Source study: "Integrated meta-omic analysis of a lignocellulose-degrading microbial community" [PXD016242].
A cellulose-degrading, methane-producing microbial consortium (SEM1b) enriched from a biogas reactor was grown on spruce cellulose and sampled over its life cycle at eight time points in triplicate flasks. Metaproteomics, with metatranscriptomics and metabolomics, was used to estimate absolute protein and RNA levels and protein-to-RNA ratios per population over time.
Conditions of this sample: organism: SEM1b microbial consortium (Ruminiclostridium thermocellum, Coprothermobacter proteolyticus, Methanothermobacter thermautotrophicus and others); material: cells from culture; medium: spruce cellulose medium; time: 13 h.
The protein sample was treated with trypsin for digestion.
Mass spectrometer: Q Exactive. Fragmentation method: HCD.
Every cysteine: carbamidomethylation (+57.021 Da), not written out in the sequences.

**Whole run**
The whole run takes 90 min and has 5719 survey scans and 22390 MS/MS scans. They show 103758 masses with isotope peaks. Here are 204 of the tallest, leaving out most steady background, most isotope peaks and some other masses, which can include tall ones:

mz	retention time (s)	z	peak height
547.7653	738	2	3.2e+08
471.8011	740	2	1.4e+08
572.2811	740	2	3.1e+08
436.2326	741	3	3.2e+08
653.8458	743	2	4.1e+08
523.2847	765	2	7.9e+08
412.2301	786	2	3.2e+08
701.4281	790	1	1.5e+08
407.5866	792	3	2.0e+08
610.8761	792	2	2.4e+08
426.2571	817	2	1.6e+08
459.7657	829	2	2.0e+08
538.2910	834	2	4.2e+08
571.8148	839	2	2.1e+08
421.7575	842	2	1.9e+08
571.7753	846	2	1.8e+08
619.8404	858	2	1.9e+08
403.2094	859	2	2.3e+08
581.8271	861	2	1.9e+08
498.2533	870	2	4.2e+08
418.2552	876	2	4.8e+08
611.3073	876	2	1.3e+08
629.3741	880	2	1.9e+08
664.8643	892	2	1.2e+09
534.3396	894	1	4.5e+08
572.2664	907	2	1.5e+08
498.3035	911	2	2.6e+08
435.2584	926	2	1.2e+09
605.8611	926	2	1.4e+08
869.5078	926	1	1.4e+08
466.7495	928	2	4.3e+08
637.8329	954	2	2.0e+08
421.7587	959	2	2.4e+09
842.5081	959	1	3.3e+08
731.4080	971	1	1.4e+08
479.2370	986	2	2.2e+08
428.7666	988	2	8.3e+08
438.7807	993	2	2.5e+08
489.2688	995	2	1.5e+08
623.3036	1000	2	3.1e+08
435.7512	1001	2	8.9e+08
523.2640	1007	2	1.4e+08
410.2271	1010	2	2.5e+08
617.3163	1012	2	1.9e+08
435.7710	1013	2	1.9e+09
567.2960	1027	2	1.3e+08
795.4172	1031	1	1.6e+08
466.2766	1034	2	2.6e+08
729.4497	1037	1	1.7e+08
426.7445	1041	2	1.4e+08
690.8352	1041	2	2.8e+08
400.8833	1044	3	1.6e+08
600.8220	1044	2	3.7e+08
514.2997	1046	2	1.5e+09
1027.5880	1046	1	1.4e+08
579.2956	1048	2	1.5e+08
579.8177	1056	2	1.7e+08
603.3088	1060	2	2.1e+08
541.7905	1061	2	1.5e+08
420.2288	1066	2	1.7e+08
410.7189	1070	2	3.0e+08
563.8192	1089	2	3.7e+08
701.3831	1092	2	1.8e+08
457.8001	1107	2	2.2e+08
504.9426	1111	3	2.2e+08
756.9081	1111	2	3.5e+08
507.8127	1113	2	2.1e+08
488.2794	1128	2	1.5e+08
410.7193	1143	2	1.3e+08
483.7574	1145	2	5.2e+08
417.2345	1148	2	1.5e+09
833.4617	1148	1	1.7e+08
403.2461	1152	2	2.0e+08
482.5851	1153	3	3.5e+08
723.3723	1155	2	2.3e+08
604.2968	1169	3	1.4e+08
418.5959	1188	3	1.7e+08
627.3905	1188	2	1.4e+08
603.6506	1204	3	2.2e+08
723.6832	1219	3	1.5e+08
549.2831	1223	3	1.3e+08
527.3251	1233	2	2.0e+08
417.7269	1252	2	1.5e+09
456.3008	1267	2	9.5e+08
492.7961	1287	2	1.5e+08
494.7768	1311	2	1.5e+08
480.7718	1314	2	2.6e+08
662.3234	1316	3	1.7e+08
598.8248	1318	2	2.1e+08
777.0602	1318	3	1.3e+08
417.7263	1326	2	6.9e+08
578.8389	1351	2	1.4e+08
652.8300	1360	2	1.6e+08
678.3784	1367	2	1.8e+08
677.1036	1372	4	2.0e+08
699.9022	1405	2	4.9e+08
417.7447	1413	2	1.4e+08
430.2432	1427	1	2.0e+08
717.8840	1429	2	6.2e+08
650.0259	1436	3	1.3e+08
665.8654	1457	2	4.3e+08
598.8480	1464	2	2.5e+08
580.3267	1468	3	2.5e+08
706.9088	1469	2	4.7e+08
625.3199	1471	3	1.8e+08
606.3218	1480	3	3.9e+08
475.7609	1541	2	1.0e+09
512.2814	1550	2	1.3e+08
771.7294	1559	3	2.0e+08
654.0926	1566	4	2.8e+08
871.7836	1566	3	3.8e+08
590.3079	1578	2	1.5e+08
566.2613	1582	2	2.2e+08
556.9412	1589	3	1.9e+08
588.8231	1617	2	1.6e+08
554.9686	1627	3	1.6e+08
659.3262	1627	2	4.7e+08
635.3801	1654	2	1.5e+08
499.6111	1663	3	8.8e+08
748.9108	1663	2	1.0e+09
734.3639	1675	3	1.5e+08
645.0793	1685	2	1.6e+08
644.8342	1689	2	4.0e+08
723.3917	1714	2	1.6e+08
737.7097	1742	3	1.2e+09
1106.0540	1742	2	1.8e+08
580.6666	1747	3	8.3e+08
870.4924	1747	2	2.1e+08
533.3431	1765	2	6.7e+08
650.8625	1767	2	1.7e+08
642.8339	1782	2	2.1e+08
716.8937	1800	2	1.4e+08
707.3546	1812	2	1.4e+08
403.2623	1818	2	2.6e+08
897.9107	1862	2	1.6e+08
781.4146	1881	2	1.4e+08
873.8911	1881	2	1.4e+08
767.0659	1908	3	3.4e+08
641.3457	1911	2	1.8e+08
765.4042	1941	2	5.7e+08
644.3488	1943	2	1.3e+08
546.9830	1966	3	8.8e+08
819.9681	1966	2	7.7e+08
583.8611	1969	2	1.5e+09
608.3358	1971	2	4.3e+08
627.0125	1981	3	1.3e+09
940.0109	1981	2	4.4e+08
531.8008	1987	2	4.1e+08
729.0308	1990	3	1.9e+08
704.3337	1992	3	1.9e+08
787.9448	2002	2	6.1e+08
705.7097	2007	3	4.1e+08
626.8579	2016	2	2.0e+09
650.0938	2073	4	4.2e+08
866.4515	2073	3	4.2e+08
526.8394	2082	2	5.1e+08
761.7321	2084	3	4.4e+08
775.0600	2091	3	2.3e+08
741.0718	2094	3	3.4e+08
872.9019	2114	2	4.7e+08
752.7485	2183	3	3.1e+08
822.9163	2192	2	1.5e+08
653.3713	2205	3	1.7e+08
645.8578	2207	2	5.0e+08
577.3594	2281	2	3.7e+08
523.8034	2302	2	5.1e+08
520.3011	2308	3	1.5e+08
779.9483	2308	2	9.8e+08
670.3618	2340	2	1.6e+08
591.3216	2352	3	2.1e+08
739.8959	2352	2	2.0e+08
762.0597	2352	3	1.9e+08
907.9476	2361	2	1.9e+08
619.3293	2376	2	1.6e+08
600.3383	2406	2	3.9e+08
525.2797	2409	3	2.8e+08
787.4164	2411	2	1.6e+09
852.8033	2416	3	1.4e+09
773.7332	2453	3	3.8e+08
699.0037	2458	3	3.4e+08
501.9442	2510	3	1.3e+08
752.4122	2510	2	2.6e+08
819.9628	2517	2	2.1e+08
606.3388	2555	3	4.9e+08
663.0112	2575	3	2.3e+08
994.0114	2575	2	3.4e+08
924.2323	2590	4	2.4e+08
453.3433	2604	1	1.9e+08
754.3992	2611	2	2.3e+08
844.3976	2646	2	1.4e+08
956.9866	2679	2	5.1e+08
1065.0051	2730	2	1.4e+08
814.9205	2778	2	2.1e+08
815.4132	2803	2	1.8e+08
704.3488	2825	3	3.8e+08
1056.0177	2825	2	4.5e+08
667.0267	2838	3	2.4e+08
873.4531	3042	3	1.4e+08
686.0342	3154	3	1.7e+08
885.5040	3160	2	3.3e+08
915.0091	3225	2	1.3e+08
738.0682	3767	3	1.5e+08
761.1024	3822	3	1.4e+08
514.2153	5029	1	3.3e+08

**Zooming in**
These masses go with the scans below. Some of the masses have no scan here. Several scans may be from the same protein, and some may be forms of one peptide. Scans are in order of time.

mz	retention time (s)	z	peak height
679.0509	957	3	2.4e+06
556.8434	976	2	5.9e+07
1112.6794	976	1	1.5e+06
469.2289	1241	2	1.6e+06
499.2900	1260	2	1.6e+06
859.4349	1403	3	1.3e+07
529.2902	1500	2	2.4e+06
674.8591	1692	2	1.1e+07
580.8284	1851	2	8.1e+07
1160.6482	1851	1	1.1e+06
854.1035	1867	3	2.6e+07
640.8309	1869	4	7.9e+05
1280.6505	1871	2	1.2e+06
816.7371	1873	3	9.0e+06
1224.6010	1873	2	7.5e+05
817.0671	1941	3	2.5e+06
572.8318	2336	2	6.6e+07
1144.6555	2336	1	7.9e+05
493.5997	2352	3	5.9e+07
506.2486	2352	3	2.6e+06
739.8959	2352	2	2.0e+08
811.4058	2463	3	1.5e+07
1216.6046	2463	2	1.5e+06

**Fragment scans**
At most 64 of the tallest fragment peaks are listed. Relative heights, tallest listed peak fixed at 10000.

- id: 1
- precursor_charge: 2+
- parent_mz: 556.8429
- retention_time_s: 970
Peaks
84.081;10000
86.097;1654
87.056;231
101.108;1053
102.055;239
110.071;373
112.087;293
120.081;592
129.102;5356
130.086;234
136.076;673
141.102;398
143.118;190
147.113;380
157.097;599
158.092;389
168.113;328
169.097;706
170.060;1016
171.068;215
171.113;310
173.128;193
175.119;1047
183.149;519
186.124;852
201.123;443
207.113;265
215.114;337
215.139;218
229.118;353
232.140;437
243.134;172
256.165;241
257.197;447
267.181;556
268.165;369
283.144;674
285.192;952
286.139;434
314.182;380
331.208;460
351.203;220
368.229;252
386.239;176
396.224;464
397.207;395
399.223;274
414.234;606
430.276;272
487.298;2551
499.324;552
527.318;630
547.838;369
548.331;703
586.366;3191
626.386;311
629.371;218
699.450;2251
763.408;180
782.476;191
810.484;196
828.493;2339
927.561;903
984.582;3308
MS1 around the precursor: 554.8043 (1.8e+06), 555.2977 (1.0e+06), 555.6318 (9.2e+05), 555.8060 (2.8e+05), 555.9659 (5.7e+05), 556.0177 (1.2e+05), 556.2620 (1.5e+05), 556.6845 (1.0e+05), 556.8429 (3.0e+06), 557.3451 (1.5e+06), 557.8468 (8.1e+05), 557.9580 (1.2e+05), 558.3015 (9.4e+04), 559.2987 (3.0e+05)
Candidate peptides:
1. KGVEIVGVVGR, 99%
Protein: 2,4-diaminopentanoate:NAD(P)+ oxidoreductase (SAMN05660923_00499, A0A1H2SQ70, Tepidimicrobium xylanilyticum)
Fragment assignments:
84.08	K-NH3 immonium
86.10	L/I immonium
101.11	a1
102.06	E immonium
112.09	R-NH3 immonium
129.10	int. GV-CO
157.10	int. GV
158.09	y1-NH3
168.11	b2-H2O
169.10	b2-NH3
175.12	y1
186.12	b2
201.12	int. VE-CO
215.11	y2-NH3
215.14	int. EI-CO
229.12	int. VE
232.14	y2
243.13	int. EI
256.17	int. VGV
257.20	a3
267.18	b3-H2O
268.17	b3-NH3
285.19	b3
286.14	int. GVE
314.18	y3-NH3
331.21	y3
386.24	a4
396.22	b4-H2O
397.21	b4-NH3
399.22	int. GVEI
414.23	b4
430.28	y4
487.30	y5
499.32	a5
527.32	b5
547.84	parent-H2O^2
548.33	parent-NH3^2
586.37	y6
626.39	b6
699.45	y7
782.48	b8
810.48	y8-H2O
828.49	y8
927.56	y9
984.58	y10

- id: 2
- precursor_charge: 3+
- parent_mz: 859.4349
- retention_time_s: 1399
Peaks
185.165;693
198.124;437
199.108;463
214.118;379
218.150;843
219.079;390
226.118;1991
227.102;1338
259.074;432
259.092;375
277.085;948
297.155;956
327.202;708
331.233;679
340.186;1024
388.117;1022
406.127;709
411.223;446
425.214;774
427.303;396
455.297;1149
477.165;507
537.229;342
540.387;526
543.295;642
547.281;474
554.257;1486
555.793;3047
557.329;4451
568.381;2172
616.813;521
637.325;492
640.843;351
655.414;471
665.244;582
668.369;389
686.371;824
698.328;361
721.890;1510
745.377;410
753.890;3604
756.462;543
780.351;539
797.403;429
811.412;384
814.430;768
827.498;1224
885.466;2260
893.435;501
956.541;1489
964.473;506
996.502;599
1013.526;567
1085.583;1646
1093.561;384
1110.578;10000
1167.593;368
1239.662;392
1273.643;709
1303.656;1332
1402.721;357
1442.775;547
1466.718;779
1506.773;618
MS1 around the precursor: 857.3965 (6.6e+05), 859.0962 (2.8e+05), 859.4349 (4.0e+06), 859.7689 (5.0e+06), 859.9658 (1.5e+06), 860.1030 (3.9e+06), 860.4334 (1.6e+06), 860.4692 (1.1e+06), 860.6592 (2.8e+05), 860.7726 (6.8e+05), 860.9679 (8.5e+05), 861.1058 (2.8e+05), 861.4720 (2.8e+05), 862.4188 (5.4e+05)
Candidate peptides:
1. KINVISTAEEM[Oxidation]AYPQAQEPELAK, 99%
Protein: 2,4-diaminopentanoate:NAD(P)+ oxidoreductase (SAMN05660923_00499, A0A1H2SQ70, Tepidimicrobium xylanilyticum)
Fragment assignments:
198.12	int. PQ-CO
199.11	int. EP-CO
214.12	int. NV
218.15	y2
219.08	int. M[Oxidation]A
226.12	int. PQ
227.10	int. EP
259.07	int. EM[Oxidation]-H2O
259.09	int. EE
277.09	int. EM[Oxidation]
297.16	int. PQA
327.20	int. INV
331.23	y3
340.19	int. PEL
388.12	int. EEM[Oxidation]-H2O
406.13	int. EEM[Oxidation]
411.22	int. PELA
425.21	int. PQAQ
427.30	a4
455.30	b4
477.17	int. AEEM[Oxidation]
540.39	a5
543.30	b10^2
547.28	y10-NH3^2
554.26	int. PQAQE
555.79	y10^2
557.33	y5
568.38	b5
616.81	b11^2
637.33	y11^2
655.41	b6
686.37	y6
756.46	b7
797.40	y7-NH3
814.43	y7
827.50	b8
885.47	y8
956.54	b9
996.50	y9-NH3
1013.53	y9
1085.58	b10
1093.56	y10-NH3
1110.58	y10
1239.66	b12-CH4SO
1273.64	y11
1303.66	b12
1402.72	b13-CH4SO
1466.72	b13

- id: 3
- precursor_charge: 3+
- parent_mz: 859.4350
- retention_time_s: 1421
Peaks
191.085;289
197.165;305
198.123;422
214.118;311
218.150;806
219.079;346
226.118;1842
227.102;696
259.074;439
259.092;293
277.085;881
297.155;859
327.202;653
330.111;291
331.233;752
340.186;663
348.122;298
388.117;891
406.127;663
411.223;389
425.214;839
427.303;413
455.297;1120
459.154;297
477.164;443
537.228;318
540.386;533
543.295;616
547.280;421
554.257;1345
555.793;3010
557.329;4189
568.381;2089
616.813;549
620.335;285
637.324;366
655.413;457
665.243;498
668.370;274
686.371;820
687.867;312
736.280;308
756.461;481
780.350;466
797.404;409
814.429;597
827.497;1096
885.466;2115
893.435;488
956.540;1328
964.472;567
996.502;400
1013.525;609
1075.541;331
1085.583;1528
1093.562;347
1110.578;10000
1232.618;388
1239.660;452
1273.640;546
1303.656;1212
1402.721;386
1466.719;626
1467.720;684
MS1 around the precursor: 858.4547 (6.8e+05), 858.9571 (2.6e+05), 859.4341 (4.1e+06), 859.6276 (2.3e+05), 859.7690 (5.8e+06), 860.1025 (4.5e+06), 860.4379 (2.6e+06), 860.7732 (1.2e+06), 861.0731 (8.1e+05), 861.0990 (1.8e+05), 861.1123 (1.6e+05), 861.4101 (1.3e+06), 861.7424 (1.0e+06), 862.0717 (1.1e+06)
The same precursor as scan 2 and at about the same time. The peaks in common include that scan's y6, y7, y8, y9, y10, y10^2, y11 and y11^2.
Candidate peptides:
1. KINVISTAEEM[Oxidation]AYPQAQEPELAK, 99%
Protein: 2,4-diaminopentanoate:NAD(P)+ oxidoreductase (SAMN05660923_00499, A0A1H2SQ70, Tepidimicrobium xylanilyticum)
Fragment assignments:
191.09	int. M[Oxidation]A-CO
198.12	int. PQ-CO
214.12	int. NV
218.15	y2
219.08	int. M[Oxidation]A
226.12	int. PQ
227.10	int. EP
259.07	int. EM[Oxidation]-H2O
259.09	int. EE
277.09	int. EM[Oxidation]
297.16	int. PQA
327.20	int. INV
330.11	int. EM[Oxidation]A-H2O
331.23	y3
340.19	int. PEL
348.12	int. EM[Oxidation]A
388.12	int. EEM[Oxidation]-H2O
406.13	int. EEM[Oxidation]
411.22	int. PELA
425.21	int. PQAQ
427.30	a4
455.30	b4
477.16	int. AEEM[Oxidation]
540.39	a5
543.30	b10^2
547.28	y10-NH3^2
554.26	int. PQAQE
555.79	y10^2
557.33	y5
568.38	b5
616.81	b11^2
637.32	y11^2
655.41	b6
686.37	y6
756.46	b7
797.40	y7-NH3
814.43	y7
827.50	b8
885.47	y8
956.54	b9
996.50	y9-NH3
1013.53	y9
1085.58	b10
1110.58	y10
1232.62	b11
1239.66	b12-CH4SO
1273.64	y11
1303.66	b12
1402.72	b13-CH4SO
1466.72	b13
1467.72	b13+i

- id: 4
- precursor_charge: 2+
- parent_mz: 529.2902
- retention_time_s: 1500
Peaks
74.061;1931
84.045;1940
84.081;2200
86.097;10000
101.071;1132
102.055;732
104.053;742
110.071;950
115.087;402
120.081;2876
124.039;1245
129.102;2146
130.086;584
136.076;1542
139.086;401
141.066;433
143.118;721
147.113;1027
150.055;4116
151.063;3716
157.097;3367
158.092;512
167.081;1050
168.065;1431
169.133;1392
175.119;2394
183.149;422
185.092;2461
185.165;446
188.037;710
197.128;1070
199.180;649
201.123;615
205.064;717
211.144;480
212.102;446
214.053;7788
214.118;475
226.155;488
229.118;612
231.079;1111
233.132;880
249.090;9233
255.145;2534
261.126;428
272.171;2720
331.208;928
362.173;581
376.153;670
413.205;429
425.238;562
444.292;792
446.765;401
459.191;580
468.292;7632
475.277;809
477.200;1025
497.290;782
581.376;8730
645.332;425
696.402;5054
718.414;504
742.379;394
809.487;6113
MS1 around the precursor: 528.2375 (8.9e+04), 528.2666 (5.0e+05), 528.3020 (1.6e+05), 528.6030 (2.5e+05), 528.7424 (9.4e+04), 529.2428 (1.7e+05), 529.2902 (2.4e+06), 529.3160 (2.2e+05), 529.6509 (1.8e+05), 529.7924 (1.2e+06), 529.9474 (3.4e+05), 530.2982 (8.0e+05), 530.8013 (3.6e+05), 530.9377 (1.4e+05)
Candidate peptides:
1. TM[Oxidation]IDLPVPR, 99%
Protein: 2,4-diaminopentanoate:NAD(P)+ oxidoreductase (SAMN05660923_00499, A0A1H2SQ70, Tepidimicrobium xylanilyticum)
Fragment assignments:
74.06	a1
86.10	L/I immonium
104.05	M immonium
158.09	y1-NH3
169.13	int. PV-CO
175.12	y1
183.15	int. LP-CO
185.09	b2-CH4SO
197.13	int. PV
201.12	int. ID-CO
211.14	int. LP
229.12	int. ID
231.08	b2-H2O
233.13	int. M[Oxidation]I-CO
249.09	b2
255.15	y2-NH3
261.13	int. M[Oxidation]I
272.17	y2
362.17	b3
376.15	int. M[Oxidation]ID
413.21	b4-CH4SO
425.24	int. DLPV
459.19	b4-H2O
468.29	y4
477.20	b4
497.29	parent-CH4SO^2
581.38	y5
696.40	y6
809.49	y7

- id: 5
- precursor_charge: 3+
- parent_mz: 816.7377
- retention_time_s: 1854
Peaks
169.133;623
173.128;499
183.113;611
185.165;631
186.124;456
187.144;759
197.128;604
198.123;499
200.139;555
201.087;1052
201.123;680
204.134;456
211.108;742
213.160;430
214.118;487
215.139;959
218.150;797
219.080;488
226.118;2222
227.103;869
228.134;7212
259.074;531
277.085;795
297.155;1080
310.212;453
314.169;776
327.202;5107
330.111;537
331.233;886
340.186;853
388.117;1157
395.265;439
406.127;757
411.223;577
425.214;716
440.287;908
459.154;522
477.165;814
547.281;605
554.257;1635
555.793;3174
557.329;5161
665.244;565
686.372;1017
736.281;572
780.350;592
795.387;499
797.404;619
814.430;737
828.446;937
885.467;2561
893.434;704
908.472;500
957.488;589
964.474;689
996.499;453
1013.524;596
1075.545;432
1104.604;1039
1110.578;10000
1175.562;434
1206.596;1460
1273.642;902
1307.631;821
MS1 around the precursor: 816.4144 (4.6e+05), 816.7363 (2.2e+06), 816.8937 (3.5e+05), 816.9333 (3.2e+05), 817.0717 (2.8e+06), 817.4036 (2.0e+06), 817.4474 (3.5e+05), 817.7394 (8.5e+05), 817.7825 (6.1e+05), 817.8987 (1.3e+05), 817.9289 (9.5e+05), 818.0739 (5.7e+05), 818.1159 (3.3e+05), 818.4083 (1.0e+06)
Relative to scan 2, this peptide measures about 128.09 Da lighter. The peaks in common include that scan's y5, y6, y7, y8, y9, y10, y10^2 and y11. Shifted by that mass: scan 2's b4 to 327.20 (b3 here), b5 to 440.29 (b4 here), b9 to 828.45 (b8 here), b10 to 957.49 (b9 here), b12 to 1175.56 (b11 here).
Candidate peptides:
1. INVISTAEEM[Oxidation]AYPQAQEPELAK, 99%
Protein: 2,4-diaminopentanoate:NAD(P)+ oxidoreductase (SAMN05660923_00499, A0A1H2SQ70, Tepidimicrobium xylanilyticum)
Fragment assignments:
185.17	int. VI-CO
186.12	int. NV-CO
198.12	int. PQ-CO
200.14	a2
201.09	int. AE
201.12	y2-NH3
211.11	b2-NH3
213.16	int. VI
214.12	int. NV
218.15	y2
219.08	int. M[Oxidation]A
226.12	int. PQ
227.10	int. EP
228.13	b2
259.07	int. EM[Oxidation]-H2O
277.09	int. EM[Oxidation]
297.16	int. PQA
314.17	int. ELA
327.20	b3
331.23	y3
340.19	int. PEL
388.12	int. EEM[Oxidation]-H2O
406.13	int. EEM[Oxidation]
411.22	int. PELA
425.21	int. PQAQ
440.29	b4
477.17	int. AEEM[Oxidation]
547.28	y10-NH3^2
554.26	int. PQAQE
555.79	y10^2
557.33	y5
686.37	y6
797.40	y7-NH3
814.43	y7
828.45	b8
885.47	y8
957.49	b9
996.50	y9-NH3
1013.52	y9
1110.58	y10
1175.56	b11
1273.64	y11

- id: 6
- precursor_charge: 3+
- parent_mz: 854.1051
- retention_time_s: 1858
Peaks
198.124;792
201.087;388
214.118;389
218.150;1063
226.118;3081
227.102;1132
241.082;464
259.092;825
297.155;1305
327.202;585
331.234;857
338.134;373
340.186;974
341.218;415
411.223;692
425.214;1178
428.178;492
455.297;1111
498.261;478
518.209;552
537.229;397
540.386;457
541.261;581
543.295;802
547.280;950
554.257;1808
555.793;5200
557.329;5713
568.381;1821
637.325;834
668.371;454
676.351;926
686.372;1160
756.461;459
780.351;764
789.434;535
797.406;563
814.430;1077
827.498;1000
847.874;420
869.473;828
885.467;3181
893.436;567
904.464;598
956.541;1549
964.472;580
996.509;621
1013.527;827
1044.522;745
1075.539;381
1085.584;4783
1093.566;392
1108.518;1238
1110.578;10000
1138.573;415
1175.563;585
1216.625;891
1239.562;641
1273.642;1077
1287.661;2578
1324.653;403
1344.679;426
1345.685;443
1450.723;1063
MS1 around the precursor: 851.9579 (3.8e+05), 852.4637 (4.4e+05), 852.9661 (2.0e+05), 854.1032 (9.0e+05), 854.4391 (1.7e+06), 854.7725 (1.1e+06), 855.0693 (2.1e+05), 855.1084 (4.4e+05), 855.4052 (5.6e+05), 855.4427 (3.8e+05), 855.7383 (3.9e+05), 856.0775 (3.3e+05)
Compared with scan 2, the neutral mass is about 15.99 Da lighter. The peaks in common include scan 2's y6, y7, y8, y9, y10, y10^2, y11 and y11^2. Moved by the same mass: that scan's b12 to 1287.66, b13 to 1450.72.
Candidate peptides:
1. KINVISTAEEMAYPQAQEPELAK, 99%
Protein: 2,4-diaminopentanoate:NAD(P)+ oxidoreductase (SAMN05660923_00499, A0A1H2SQ70, Tepidimicrobium xylanilyticum)
Fragment assignments:
198.12	int. PQ-CO
201.09	int. AE
214.12	int. NV
218.15	y2
226.12	int. PQ
227.10	int. EP
241.08	int. EE-H2O
259.09	int. EE
297.16	int. PQA
327.20	int. INV
331.23	y3
340.19	int. PEL
411.22	int. PELA
425.21	int. PQAQ
455.30	b4
498.26	y9-H2O^2
540.39	a5
543.30	b10^2
547.28	y10-NH3^2
554.26	int. PQAQE
555.79	y10^2
557.33	y5
568.38	b5
637.33	y11^2
686.37	y6
756.46	b7
797.41	y7-NH3
814.43	y7
827.50	b8
885.47	y8
956.54	b9
1013.53	y9
1085.58	b10
1110.58	y10
1216.63	b11
1273.64	y11
1287.66	b12
1344.68	y12
1345.69	y12+i
1450.72	b13
Probable co-eluting peptide: KTVPSDQIPDGWMGM[Oxidation]DIGEETIK (3+), giving y6 676.35, y7 789.43, b8 869.47, y8 904.46, y10 1108.52, b11 1138.57, y11 1239.56, b12 1324.65

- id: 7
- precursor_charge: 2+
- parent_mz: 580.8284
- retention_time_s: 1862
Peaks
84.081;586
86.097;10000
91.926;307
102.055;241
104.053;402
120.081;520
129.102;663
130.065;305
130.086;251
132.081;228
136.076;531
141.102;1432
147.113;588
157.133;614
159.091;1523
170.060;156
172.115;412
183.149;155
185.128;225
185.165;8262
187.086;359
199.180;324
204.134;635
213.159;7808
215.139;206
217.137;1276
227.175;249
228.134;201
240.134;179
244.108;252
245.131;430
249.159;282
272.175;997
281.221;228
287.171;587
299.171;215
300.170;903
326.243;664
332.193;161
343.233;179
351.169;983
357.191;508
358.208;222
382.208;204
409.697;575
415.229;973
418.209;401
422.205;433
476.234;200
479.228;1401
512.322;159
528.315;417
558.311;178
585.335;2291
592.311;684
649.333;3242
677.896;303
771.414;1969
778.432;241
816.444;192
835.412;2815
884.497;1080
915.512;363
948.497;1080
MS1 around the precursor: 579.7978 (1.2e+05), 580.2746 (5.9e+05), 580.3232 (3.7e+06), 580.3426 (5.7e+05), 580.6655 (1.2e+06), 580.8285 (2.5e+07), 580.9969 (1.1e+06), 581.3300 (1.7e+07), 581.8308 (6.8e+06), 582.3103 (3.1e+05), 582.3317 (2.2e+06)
Candidate peptides:
1. VIIWGLGAM[Oxidation]GK, 99%
Protein: 2,4-diaminopentanoate:NAD(P)+ oxidoreductase (SAMN05660923_00499, A0A1H2SQ70, Tepidimicrobium xylanilyticum)
Fragment assignments:
84.08	K-NH3 immonium
86.10	L/I immonium
104.05	M immonium
129.10	y1-H2O
130.09	y1-NH3
147.11	y1
159.09	W immonium
185.17	a2
199.18	int. II-CO
204.13	y2
213.16	b2
227.18	int. II
228.13	int. GLG
244.11	int. WG
272.18	int. IW-CO
287.17	y3-CH4SO
299.17	int. GLGA
300.17	int. IW
326.24	b3
351.17	y3
357.19	int. IWG
358.21	y4-CH4SO
409.70	y8-NH3^2
415.23	y5-CH4SO
418.21	y8^2
422.21	y4
479.23	y5
512.32	b4
528.32	y6-CH4SO
585.34	y7-CH4SO
592.31	y6
649.33	y7
771.41	y8-CH4SO
835.41	y8
884.50	y9-CH4SO
948.50	y9

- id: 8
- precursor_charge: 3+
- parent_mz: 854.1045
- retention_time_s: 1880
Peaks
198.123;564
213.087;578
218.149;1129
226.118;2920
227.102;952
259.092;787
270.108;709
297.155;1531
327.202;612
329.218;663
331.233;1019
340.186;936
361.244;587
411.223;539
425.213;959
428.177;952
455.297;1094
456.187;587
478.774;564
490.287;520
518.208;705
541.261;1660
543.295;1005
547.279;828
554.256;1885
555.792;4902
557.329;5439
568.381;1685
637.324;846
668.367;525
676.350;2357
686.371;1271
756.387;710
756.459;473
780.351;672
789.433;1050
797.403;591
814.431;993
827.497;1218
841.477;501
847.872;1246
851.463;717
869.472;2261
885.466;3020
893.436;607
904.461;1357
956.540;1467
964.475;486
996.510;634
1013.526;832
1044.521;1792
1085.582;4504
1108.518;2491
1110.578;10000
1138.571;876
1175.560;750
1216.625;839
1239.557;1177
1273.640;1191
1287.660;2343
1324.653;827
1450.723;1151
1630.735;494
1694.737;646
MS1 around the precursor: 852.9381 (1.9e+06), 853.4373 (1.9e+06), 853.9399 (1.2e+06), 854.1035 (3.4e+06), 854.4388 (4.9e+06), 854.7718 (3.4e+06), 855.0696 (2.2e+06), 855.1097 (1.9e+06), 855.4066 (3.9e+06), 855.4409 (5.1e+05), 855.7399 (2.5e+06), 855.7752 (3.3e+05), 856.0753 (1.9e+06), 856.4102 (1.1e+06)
The same precursor as scan 6 and at about the same time. Shared peaks include scan 6's y6, y7, y8, y9, y10, y10^2, y11 and y11^2.
Candidate peptides:
1. KINVISTAEEMAYPQAQEPELAK, 99%
Protein: 2,4-diaminopentanoate:NAD(P)+ oxidoreductase (SAMN05660923_00499, A0A1H2SQ70, Tepidimicrobium xylanilyticum)
Fragment assignments:
198.12	int. PQ-CO
218.15	y2
226.12	int. PQ
227.10	int. EP
259.09	int. EE
297.16	int. PQA
327.20	int. INV
331.23	y3
340.19	int. PEL
411.22	int. PELA
425.21	int. PQAQ
455.30	b4
478.77	b9^2
543.30	b10^2
547.28	y10-NH3^2
554.26	int. PQAQE
555.79	y10^2
557.33	y5
568.38	b5
637.32	y11^2
686.37	y6
756.46	b7
797.40	y7-NH3
814.43	y7
827.50	b8
885.47	y8
956.54	b9
1013.53	y9
1085.58	b10
1110.58	y10
1216.63	b11
1273.64	y11
1287.66	b12
1450.72	b13
Probable co-eluting peptide: KTVPSDQIPDGWMGM[Oxidation]DIGEETIK (3+), giving b3 329.22, y3 361.24, y4 490.29, y6 676.35, b7 756.39, y7 789.43, b8 869.47, y8 904.46, y10 1108.52, b11 1138.57, y11 1239.56, b12 1324.65, y15 1694.74

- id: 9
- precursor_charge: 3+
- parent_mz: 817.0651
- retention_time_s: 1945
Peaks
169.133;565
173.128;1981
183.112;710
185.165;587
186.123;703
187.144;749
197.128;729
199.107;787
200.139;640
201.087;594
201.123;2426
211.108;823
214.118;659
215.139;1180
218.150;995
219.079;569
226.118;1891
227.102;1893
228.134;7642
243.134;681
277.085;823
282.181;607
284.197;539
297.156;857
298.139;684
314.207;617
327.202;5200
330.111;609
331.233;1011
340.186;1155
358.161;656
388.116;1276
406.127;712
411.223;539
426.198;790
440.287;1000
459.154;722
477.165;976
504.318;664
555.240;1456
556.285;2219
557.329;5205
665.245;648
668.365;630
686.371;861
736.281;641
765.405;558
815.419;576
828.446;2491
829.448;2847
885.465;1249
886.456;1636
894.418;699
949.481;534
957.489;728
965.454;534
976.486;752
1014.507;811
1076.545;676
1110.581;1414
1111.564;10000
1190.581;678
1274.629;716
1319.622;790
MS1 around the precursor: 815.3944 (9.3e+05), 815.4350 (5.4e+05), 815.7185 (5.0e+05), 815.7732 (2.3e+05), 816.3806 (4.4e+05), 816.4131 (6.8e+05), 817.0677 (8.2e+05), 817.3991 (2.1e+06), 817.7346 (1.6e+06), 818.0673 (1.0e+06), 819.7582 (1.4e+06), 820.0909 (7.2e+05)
Compared with scan 5, this peptide measures about 0.98 Da heavier. Recurring here: that scan's b3, b4, b8, b9, y2, y3, y5 and y6. Shifted by that mass, divided by the ion's charge: scan 5's y7 to 815.42, y8 to 886.46, y9 to 1014.51, y10 to 1111.56, y10^2 to 556.29.
Candidate peptides:
1. INVISTAEEM[Oxidation]AYPQAQ[Deamidated]EPELAK, 90%
2. INVISTAEEM[Oxidation]AYPQ[Deamidated]AQEPELAK, 10%
Localization is not certain.
Protein: 2,4-diaminopentanoate:NAD(P)+ oxidoreductase (SAMN05660923_00499, A0A1H2SQ70, Tepidimicrobium xylanilyticum)
Fragment assignments, assuming the first:
186.12	int. NV-CO
199.11	int. EP-CO
200.14	a2
201.09	int. AE
201.12	y2-NH3
211.11	b2-NH3
214.12	int. NV
215.14	int. EL-CO
218.15	y2
219.08	int. M[Oxidation]A
226.12	int. PQ
227.10	int. EP
228.13	b2
243.13	int. EL
277.09	int. EM[Oxidation]
297.16	int. PQA
314.21	y3-NH3
327.20	b3
331.23	y3
340.19	int. PEL
388.12	int. EEM[Oxidation]-H2O
406.13	int. EEM[Oxidation]
411.22	int. PELA
426.20	int. PQAQ[Deamidated]
440.29	b4
477.17	int. AEEM[Oxidation]
555.24	int. PQAQ[Deamidated]E
556.29	y10^2
557.33	y5
668.37	y6-H2O
686.37	y6
815.42	y7
828.45	b8
886.46	y8
957.49	b9
1014.51	y9
1111.56	y10
1274.63	y11

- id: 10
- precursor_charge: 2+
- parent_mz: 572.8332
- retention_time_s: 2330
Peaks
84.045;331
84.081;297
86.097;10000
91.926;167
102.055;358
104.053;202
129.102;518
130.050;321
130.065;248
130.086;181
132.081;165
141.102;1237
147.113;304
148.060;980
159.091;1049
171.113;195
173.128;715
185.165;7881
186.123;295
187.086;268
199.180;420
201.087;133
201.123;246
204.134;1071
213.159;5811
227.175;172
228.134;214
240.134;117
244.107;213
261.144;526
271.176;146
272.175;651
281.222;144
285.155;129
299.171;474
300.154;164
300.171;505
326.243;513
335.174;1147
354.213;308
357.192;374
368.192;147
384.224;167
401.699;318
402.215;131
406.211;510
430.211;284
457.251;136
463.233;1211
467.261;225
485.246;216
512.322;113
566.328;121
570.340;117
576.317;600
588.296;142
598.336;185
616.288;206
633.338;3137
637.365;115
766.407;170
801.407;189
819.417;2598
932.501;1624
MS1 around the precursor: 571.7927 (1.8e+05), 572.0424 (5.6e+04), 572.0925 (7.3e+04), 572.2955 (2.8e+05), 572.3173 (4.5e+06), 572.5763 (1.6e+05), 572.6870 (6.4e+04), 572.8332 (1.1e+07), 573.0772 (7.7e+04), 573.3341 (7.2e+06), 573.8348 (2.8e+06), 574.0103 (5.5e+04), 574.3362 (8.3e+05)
Relative to scan 7, the neutral mass is about 15.99 Da lighter. Recurring here: that scan's b2, b3, b4, y1 and y2. Shifted by that mass: scan 7's y3 to 335.17, y4 to 406.21, y5 to 463.23, y6 to 576.32, y7 to 633.34.
Candidate peptides:
1. VIIWGLGAMGK, 99%
Protein: 2,4-diaminopentanoate:NAD(P)+ oxidoreductase (SAMN05660923_00499, A0A1H2SQ70, Tepidimicrobium xylanilyticum)
Fragment assignments:
84.08	K-NH3 immonium
86.10	L/I immonium
104.05	M immonium
129.10	y1-H2O
130.09	y1-NH3
147.11	y1
159.09	W immonium
171.11	int. GL
185.17	a2
186.12	y2-H2O
199.18	int. II-CO
204.13	y2
213.16	b2
227.18	int. II
228.13	int. GLG
244.11	int. WG
272.18	int. IW-CO
299.17	int. GLGA
300.17	int. IW
326.24	b3
335.17	y3
357.19	int. IWG
401.70	y8-NH3^2
406.21	y4
463.23	y5
512.32	b4
576.32	y6
633.34	y7
819.42	y8
932.50	y9

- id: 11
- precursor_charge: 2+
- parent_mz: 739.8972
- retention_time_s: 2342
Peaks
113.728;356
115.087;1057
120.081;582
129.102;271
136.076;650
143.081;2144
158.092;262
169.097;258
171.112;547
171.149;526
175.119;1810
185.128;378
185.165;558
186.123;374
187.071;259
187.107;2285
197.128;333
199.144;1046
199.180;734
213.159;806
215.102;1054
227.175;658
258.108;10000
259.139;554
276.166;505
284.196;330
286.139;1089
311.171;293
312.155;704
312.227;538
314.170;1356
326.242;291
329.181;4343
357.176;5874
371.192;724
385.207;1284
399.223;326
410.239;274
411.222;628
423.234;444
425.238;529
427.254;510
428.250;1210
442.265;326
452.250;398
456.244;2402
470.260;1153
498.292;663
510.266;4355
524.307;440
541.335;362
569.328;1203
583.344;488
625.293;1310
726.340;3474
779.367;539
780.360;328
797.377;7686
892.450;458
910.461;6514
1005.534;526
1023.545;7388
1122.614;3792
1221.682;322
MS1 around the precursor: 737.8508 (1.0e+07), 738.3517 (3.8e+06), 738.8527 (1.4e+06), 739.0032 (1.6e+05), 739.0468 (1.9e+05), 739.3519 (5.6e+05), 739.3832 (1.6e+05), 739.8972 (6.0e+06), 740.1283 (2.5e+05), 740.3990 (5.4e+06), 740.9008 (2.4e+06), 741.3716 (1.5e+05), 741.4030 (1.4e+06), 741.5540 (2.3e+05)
Candidate peptides:
1. AADVVIIATDSFTR, 99%
Protein: 2,4-diaminopentanoate:NAD(P)+ oxidoreductase (SAMN05660923_00499, A0A1H2SQ70, Tepidimicrobium xylanilyticum)
Fragment assignments:
115.09	a2
120.08	F immonium
143.08	b2
158.09	y1-NH3
171.15	int. VV-CO
175.12	y1
185.13	int. IA
185.17	int. VI-CO
187.07	int. AD
187.11	int. DV-CO
199.14	int. VV
199.18	int. II-CO
213.16	int. VI
215.10	int. DV
227.18	int. II
258.11	b3
259.14	y2-NH3
276.17	y2
286.14	int. ADV
312.23	int. VVI
314.17	int. DVV
326.24	int. VII
329.18	a4
357.18	b4
385.21	int. ADVV
423.23	y3
427.25	int. DVVI
428.25	a5
456.24	b5
510.27	y4
541.34	a6
569.33	b6
625.29	y5
726.34	y6
779.37	y7-H2O
797.38	y7
892.45	y8-H2O
910.46	y8
1005.53	y9-H2O
1023.55	y9
1122.61	y10
1221.68	y11

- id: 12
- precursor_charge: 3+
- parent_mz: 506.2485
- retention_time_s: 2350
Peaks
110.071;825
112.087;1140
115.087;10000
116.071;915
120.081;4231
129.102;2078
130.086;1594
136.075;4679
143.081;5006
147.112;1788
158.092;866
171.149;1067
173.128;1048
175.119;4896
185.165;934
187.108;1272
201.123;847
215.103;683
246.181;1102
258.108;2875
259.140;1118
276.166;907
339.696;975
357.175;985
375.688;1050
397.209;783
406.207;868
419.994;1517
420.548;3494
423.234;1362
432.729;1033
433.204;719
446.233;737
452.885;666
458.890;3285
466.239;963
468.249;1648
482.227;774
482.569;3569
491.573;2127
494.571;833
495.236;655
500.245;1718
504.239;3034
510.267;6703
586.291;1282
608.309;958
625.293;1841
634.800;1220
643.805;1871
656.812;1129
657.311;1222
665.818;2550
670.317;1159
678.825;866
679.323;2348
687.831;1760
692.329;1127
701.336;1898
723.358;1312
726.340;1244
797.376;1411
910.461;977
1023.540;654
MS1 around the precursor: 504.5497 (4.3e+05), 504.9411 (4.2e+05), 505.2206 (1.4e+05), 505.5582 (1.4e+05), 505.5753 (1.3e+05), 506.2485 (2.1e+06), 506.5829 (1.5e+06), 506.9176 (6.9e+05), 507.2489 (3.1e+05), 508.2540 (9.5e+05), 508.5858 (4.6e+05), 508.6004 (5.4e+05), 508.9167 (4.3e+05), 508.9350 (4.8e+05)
Candidate peptides: unidentified

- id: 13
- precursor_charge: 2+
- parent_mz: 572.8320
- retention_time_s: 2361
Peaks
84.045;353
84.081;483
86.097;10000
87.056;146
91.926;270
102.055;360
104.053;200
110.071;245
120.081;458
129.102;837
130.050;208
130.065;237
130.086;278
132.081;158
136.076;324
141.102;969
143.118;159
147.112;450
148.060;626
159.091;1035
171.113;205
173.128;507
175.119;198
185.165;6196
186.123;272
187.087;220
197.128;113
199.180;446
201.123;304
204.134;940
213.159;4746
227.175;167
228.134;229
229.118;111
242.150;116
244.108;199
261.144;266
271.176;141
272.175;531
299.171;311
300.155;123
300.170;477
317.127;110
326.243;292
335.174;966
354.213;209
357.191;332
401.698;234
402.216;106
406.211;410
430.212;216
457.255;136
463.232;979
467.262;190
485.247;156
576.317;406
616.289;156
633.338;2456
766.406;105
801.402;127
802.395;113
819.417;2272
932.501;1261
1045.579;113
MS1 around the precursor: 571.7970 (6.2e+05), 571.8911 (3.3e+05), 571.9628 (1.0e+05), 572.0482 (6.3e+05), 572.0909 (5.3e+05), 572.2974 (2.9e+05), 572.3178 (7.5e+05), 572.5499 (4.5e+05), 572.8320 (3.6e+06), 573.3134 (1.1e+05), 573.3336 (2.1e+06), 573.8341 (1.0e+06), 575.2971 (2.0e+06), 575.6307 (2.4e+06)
The same precursor as scan 10. Shared peaks include scan 10's y2, y3, y4, y5, y6, y7, y8 and y9.
Candidate peptides:
1. VIIWGLGAMGK, 99%
Protein: 2,4-diaminopentanoate:NAD(P)+ oxidoreductase (SAMN05660923_00499, A0A1H2SQ70, Tepidimicrobium xylanilyticum)
Fragment assignments:
84.08	K-NH3 immonium
86.10	L/I immonium
104.05	M immonium
129.10	y1-H2O
130.09	y1-NH3
143.12	int. GL-CO
147.11	y1
159.09	W immonium
171.11	int. GL
185.17	a2
186.12	y2-H2O
199.18	int. II-CO
204.13	y2
213.16	b2
227.18	int. II
228.13	int. GLG
242.15	int. LGA
244.11	int. WG
272.18	int. IW-CO
299.17	int. GLGA
300.17	int. IW
317.13	int. GAMG
326.24	b3
335.17	y3
357.19	int. IWG
401.70	y8-NH3^2
406.21	y4
463.23	y5
576.32	y6
633.34	y7
802.40	y8-NH3
819.42	y8
932.50	y9
1045.58	y10

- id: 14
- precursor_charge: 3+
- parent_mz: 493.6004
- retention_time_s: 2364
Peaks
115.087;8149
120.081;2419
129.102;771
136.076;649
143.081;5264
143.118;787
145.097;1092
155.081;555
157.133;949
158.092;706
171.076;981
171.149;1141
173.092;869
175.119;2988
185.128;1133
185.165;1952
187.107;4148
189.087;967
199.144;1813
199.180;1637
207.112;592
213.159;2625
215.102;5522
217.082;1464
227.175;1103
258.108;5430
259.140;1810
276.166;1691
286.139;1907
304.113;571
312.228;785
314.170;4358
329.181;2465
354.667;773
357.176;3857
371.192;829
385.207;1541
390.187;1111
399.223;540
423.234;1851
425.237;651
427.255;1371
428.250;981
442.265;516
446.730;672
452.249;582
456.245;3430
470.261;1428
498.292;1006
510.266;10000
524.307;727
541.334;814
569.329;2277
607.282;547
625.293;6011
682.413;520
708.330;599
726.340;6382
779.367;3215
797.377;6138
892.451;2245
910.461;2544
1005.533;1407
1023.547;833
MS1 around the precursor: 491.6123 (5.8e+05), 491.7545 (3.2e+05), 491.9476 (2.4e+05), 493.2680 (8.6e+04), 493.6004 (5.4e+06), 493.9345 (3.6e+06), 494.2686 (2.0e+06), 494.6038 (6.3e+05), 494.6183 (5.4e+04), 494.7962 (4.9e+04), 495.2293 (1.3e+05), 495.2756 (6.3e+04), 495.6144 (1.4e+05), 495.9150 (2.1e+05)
Same neutral mass as scan 11, in a different charge state and at about the same time. The peaks in common include that scan's y2, y3, y4, y5, y6, y7, y8 and y9.
Candidate peptides:
1. AADVVIIATDSFTR, 99%
Protein: 2,4-diaminopentanoate:NAD(P)+ oxidoreductase (SAMN05660923_00499, A0A1H2SQ70, Tepidimicrobium xylanilyticum)
Fragment assignments:
115.09	a2
120.08	F immonium
143.08	b2
145.10	int. AT-CO
155.08	int. AT-H2O
157.13	int. IA-CO
158.09	y1-NH3
171.15	int. VV-CO
173.09	int. AT
175.12	y1
185.13	int. IA
185.17	int. VI-CO
187.11	int. DV-CO
189.09	int. TD-CO
199.14	int. VV
199.18	int. II-CO
213.16	int. VI
215.10	int. DV
217.08	int. TD
227.18	int. II
258.11	b3
259.14	y2-NH3
276.17	y2
286.14	int. ADV
304.11	int. TDS
312.23	int. VVI
314.17	int. DVV
329.18	a4
354.67	y6-H2O^2
357.18	b4
385.21	int. ADVV
390.19	y7-H2O^2
423.23	y3
427.26	int. DVVI
428.25	a5
446.73	y8-H2O^2
456.25	b5
510.27	y4
541.33	a6
569.33	b6
607.28	y5-H2O
625.29	y5
682.41	b7
708.33	y6-H2O
726.34	y6
779.37	y7-H2O
797.38	y7
892.45	y8-H2O
910.46	y8
1005.53	y9-H2O
1023.55	y9

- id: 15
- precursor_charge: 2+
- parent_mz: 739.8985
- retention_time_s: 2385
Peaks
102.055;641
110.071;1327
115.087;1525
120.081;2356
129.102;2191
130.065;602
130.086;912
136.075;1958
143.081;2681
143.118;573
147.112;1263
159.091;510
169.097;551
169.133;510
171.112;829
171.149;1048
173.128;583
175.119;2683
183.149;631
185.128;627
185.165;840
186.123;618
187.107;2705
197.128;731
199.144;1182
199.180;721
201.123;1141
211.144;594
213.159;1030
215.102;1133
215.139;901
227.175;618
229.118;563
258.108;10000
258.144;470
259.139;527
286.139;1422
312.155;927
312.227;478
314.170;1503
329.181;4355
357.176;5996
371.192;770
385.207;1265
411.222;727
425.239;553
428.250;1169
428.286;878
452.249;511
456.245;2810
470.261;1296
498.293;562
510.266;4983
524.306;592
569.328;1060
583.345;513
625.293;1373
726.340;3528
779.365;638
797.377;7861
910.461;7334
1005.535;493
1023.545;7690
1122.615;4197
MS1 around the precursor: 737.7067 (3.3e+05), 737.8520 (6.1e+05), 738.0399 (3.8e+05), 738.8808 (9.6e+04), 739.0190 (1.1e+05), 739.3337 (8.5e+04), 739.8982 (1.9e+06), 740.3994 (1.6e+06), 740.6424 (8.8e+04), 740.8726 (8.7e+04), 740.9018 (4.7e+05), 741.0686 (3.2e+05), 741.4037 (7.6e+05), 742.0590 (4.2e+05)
The same precursor as scan 11. Shared peaks include scan 11's y1, y4, y5, y6, y7, y8, y9 and y10.
Candidate peptides:
1. AADVVIIATDSFTR, 99%
Protein: 2,4-diaminopentanoate:NAD(P)+ oxidoreductase (SAMN05660923_00499, A0A1H2SQ70, Tepidimicrobium xylanilyticum)
Fragment assignments:
115.09	a2
120.08	F immonium
143.08	b2
171.15	int. VV-CO
175.12	y1
185.13	int. IA
185.17	int. VI-CO
187.11	int. DV-CO
199.14	int. VV
199.18	int. II-CO
213.16	int. VI
215.10	int. DV
227.18	int. II
258.11	b3
259.14	y2-NH3
286.14	int. ADV
312.23	int. VVI
314.17	int. DVV
329.18	a4
357.18	b4
385.21	int. ADVV
428.25	a5
456.25	b5
510.27	y4
569.33	b6
625.29	y5
726.34	y6
779.37	y7-H2O
797.38	y7
910.46	y8
1005.54	y9-H2O
1023.55	y9
1122.62	y10

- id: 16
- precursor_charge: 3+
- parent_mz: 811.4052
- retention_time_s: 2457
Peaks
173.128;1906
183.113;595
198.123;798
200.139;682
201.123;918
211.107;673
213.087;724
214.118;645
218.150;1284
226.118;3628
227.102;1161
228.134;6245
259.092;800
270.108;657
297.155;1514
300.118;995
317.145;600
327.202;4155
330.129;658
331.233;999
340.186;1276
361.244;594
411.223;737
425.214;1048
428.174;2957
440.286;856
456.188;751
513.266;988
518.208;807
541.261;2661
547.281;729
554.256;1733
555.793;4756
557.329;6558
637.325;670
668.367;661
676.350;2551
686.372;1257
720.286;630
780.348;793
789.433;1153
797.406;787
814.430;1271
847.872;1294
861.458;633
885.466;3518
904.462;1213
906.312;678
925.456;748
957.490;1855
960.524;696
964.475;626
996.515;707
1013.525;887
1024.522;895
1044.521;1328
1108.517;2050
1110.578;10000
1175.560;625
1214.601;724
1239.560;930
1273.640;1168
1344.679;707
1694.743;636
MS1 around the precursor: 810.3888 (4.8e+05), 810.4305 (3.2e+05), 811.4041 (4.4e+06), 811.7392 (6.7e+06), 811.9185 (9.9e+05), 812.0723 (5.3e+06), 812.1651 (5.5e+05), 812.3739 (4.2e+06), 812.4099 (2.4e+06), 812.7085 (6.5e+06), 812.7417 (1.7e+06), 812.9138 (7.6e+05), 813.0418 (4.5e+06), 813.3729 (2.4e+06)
Relative to scan 5, this peptide measures about 16.00 Da lighter. Recurring here: scan 5's y5, y6, y7, y8, y9, y10, y10^2 and y11.
Candidate peptides:
1. INVISTAEEMAYPQAQEPELAK, 99%
Protein: 2,4-diaminopentanoate:NAD(P)+ oxidoreductase (SAMN05660923_00499, A0A1H2SQ70, Tepidimicrobium xylanilyticum)
Fragment assignments:
198.12	int. PQ-CO
200.14	a2
201.12	y2-NH3
211.11	b2-NH3
214.12	int. NV
218.15	y2
226.12	int. PQ
227.10	int. EP
228.13	b2
259.09	int. EE
297.16	int. PQA
327.20	b3
330.13	int. AEE
331.23	y3
340.19	int. PEL
411.22	int. PELA
425.21	int. PQAQ
440.29	b4
547.28	y10-NH3^2
554.26	int. PQAQE
555.79	y10^2
557.33	y5
637.33	y11^2
668.37	y6-H2O
686.37	y6
797.41	y7-NH3
814.43	y7
885.47	y8
957.49	b9
1013.53	y9
1110.58	y10
1273.64	y11
1344.68	y12
Probable co-eluting peptide: TVPSDQIPDGWMGM[Oxidation]DIGEETIK (3+), giving y3 361.24, y6 676.35, y7 789.43, y8 904.46, y10 1108.52, y11 1239.56, y15 1694.74

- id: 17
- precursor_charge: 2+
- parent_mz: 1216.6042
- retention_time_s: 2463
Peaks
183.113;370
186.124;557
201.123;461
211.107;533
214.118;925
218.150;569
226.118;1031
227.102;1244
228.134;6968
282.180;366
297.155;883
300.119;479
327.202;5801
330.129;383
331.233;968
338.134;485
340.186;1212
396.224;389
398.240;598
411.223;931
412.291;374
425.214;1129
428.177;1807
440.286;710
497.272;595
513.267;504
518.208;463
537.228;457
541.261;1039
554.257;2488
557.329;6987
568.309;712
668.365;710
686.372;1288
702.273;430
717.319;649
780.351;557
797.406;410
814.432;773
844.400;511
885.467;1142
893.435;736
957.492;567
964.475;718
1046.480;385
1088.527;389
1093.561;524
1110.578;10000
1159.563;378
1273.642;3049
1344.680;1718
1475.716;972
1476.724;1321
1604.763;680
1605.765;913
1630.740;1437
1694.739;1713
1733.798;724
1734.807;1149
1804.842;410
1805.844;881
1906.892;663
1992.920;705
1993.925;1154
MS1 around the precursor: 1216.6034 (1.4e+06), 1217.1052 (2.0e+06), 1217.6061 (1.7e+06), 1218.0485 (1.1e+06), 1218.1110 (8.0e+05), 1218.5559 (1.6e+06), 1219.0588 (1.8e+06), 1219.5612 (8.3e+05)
Same neutral mass as scan 16, at another charge and at about the same time. Shared peaks include scan 16's y3, y5, y6, y7, y8, y10, y11 and y12.
Candidate peptides:
1. INVISTAEEMAYPQAQEPELAK, 99%
Protein: 2,4-diaminopentanoate:NAD(P)+ oxidoreductase (SAMN05660923_00499, A0A1H2SQ70, Tepidimicrobium xylanilyticum)
Fragment assignments:
186.12	int. NV-CO
201.12	y2-NH3
211.11	b2-NH3
214.12	int. NV
218.15	y2
226.12	int. PQ
227.10	int. EP
228.13	b2
297.16	int. PQA
327.20	b3
330.13	int. AEE
331.23	y3
340.19	int. PEL
411.22	int. PELA
412.29	a4
425.21	int. PQAQ
440.29	b4
554.26	int. PQAQE
557.33	y5
668.37	y6-H2O
686.37	y6
797.41	y7-NH3
814.43	y7
885.47	y8
957.49	b9
1088.53	b10
1093.56	y10-NH3
1110.58	y10
1159.56	b11
1273.64	y11
1344.68	y12
1475.72	y13
1476.72	y13+i
1604.76	y14
1605.77	y14+i
1733.80	y15
1734.81	y15+i
1804.84	y16
1805.84	y16+i
1992.92	y18
1993.93	y18+i

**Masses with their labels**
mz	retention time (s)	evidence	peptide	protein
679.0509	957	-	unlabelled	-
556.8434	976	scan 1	KGVEIVGVVGR	2,4-diaminopentanoate:NAD(P)+ oxidoreductase (A0A1H2SQ70)
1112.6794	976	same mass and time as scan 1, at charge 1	KGVEIVGVVGR	2,4-diaminopentanoate:NAD(P)+ oxidoreductase (A0A1H2SQ70)
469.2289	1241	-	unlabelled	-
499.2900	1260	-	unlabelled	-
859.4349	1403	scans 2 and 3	KINVISTAEEM[Oxidation]AYPQAQEPELAK	2,4-diaminopentanoate:NAD(P)+ oxidoreductase (A0A1H2SQ70)
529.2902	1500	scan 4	TM[Oxidation]IDLPVPR	2,4-diaminopentanoate:NAD(P)+ oxidoreductase (A0A1H2SQ70)
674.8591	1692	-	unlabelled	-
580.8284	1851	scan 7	VIIWGLGAM[Oxidation]GK	2,4-diaminopentanoate:NAD(P)+ oxidoreductase (A0A1H2SQ70)
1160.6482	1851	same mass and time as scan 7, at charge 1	VIIWGLGAM[Oxidation]GK	2,4-diaminopentanoate:NAD(P)+ oxidoreductase (A0A1H2SQ70)
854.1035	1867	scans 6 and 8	KINVISTAEEMAYPQAQEPELAK	2,4-diaminopentanoate:NAD(P)+ oxidoreductase (A0A1H2SQ70)
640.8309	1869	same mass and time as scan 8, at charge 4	KINVISTAEEMAYPQAQEPELAK	2,4-diaminopentanoate:NAD(P)+ oxidoreductase (A0A1H2SQ70)
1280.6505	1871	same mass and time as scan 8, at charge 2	KINVISTAEEMAYPQAQEPELAK	2,4-diaminopentanoate:NAD(P)+ oxidoreductase (A0A1H2SQ70)
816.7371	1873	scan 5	INVISTAEEM[Oxidation]AYPQAQEPELAK	2,4-diaminopentanoate:NAD(P)+ oxidoreductase (A0A1H2SQ70)
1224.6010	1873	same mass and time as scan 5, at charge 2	INVISTAEEM[Oxidation]AYPQAQEPELAK	2,4-diaminopentanoate:NAD(P)+ oxidoreductase (A0A1H2SQ70)
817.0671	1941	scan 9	INVISTAEEM[Oxidation]AYPQAQ[Deamidated]EPELAK (site uncertain)	2,4-diaminopentanoate:NAD(P)+ oxidoreductase (A0A1H2SQ70)
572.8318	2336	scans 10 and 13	VIIWGLGAMGK	2,4-diaminopentanoate:NAD(P)+ oxidoreductase (A0A1H2SQ70)
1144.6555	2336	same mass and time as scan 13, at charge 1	VIIWGLGAMGK	2,4-diaminopentanoate:NAD(P)+ oxidoreductase (A0A1H2SQ70)
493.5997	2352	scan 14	AADVVIIATDSFTR	2,4-diaminopentanoate:NAD(P)+ oxidoreductase (A0A1H2SQ70)
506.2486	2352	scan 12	unlabelled	-
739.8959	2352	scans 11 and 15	AADVVIIATDSFTR	2,4-diaminopentanoate:NAD(P)+ oxidoreductase (A0A1H2SQ70)
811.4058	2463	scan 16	INVISTAEEMAYPQAQEPELAK	2,4-diaminopentanoate:NAD(P)+ oxidoreductase (A0A1H2SQ70)
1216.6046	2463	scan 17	INVISTAEEMAYPQAQEPELAK	2,4-diaminopentanoate:NAD(P)+ oxidoreductase (A0A1H2SQ70)

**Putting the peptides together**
- Scans 1, 2, 3, 4, 5, 6, 7, 8, 9, 10, 11, 13, 14, 15, 16 and 17: 6 peptides of 2,4-diaminopentanoate:NAD(P)+ oxidoreductase (SAMN05660923_00499, A0A1H2SQ70, Tepidimicrobium xylanilyticum). These scans cover residues 8-18, 28-38, 73-86, 99-121 and 329-337 of its 348 residues.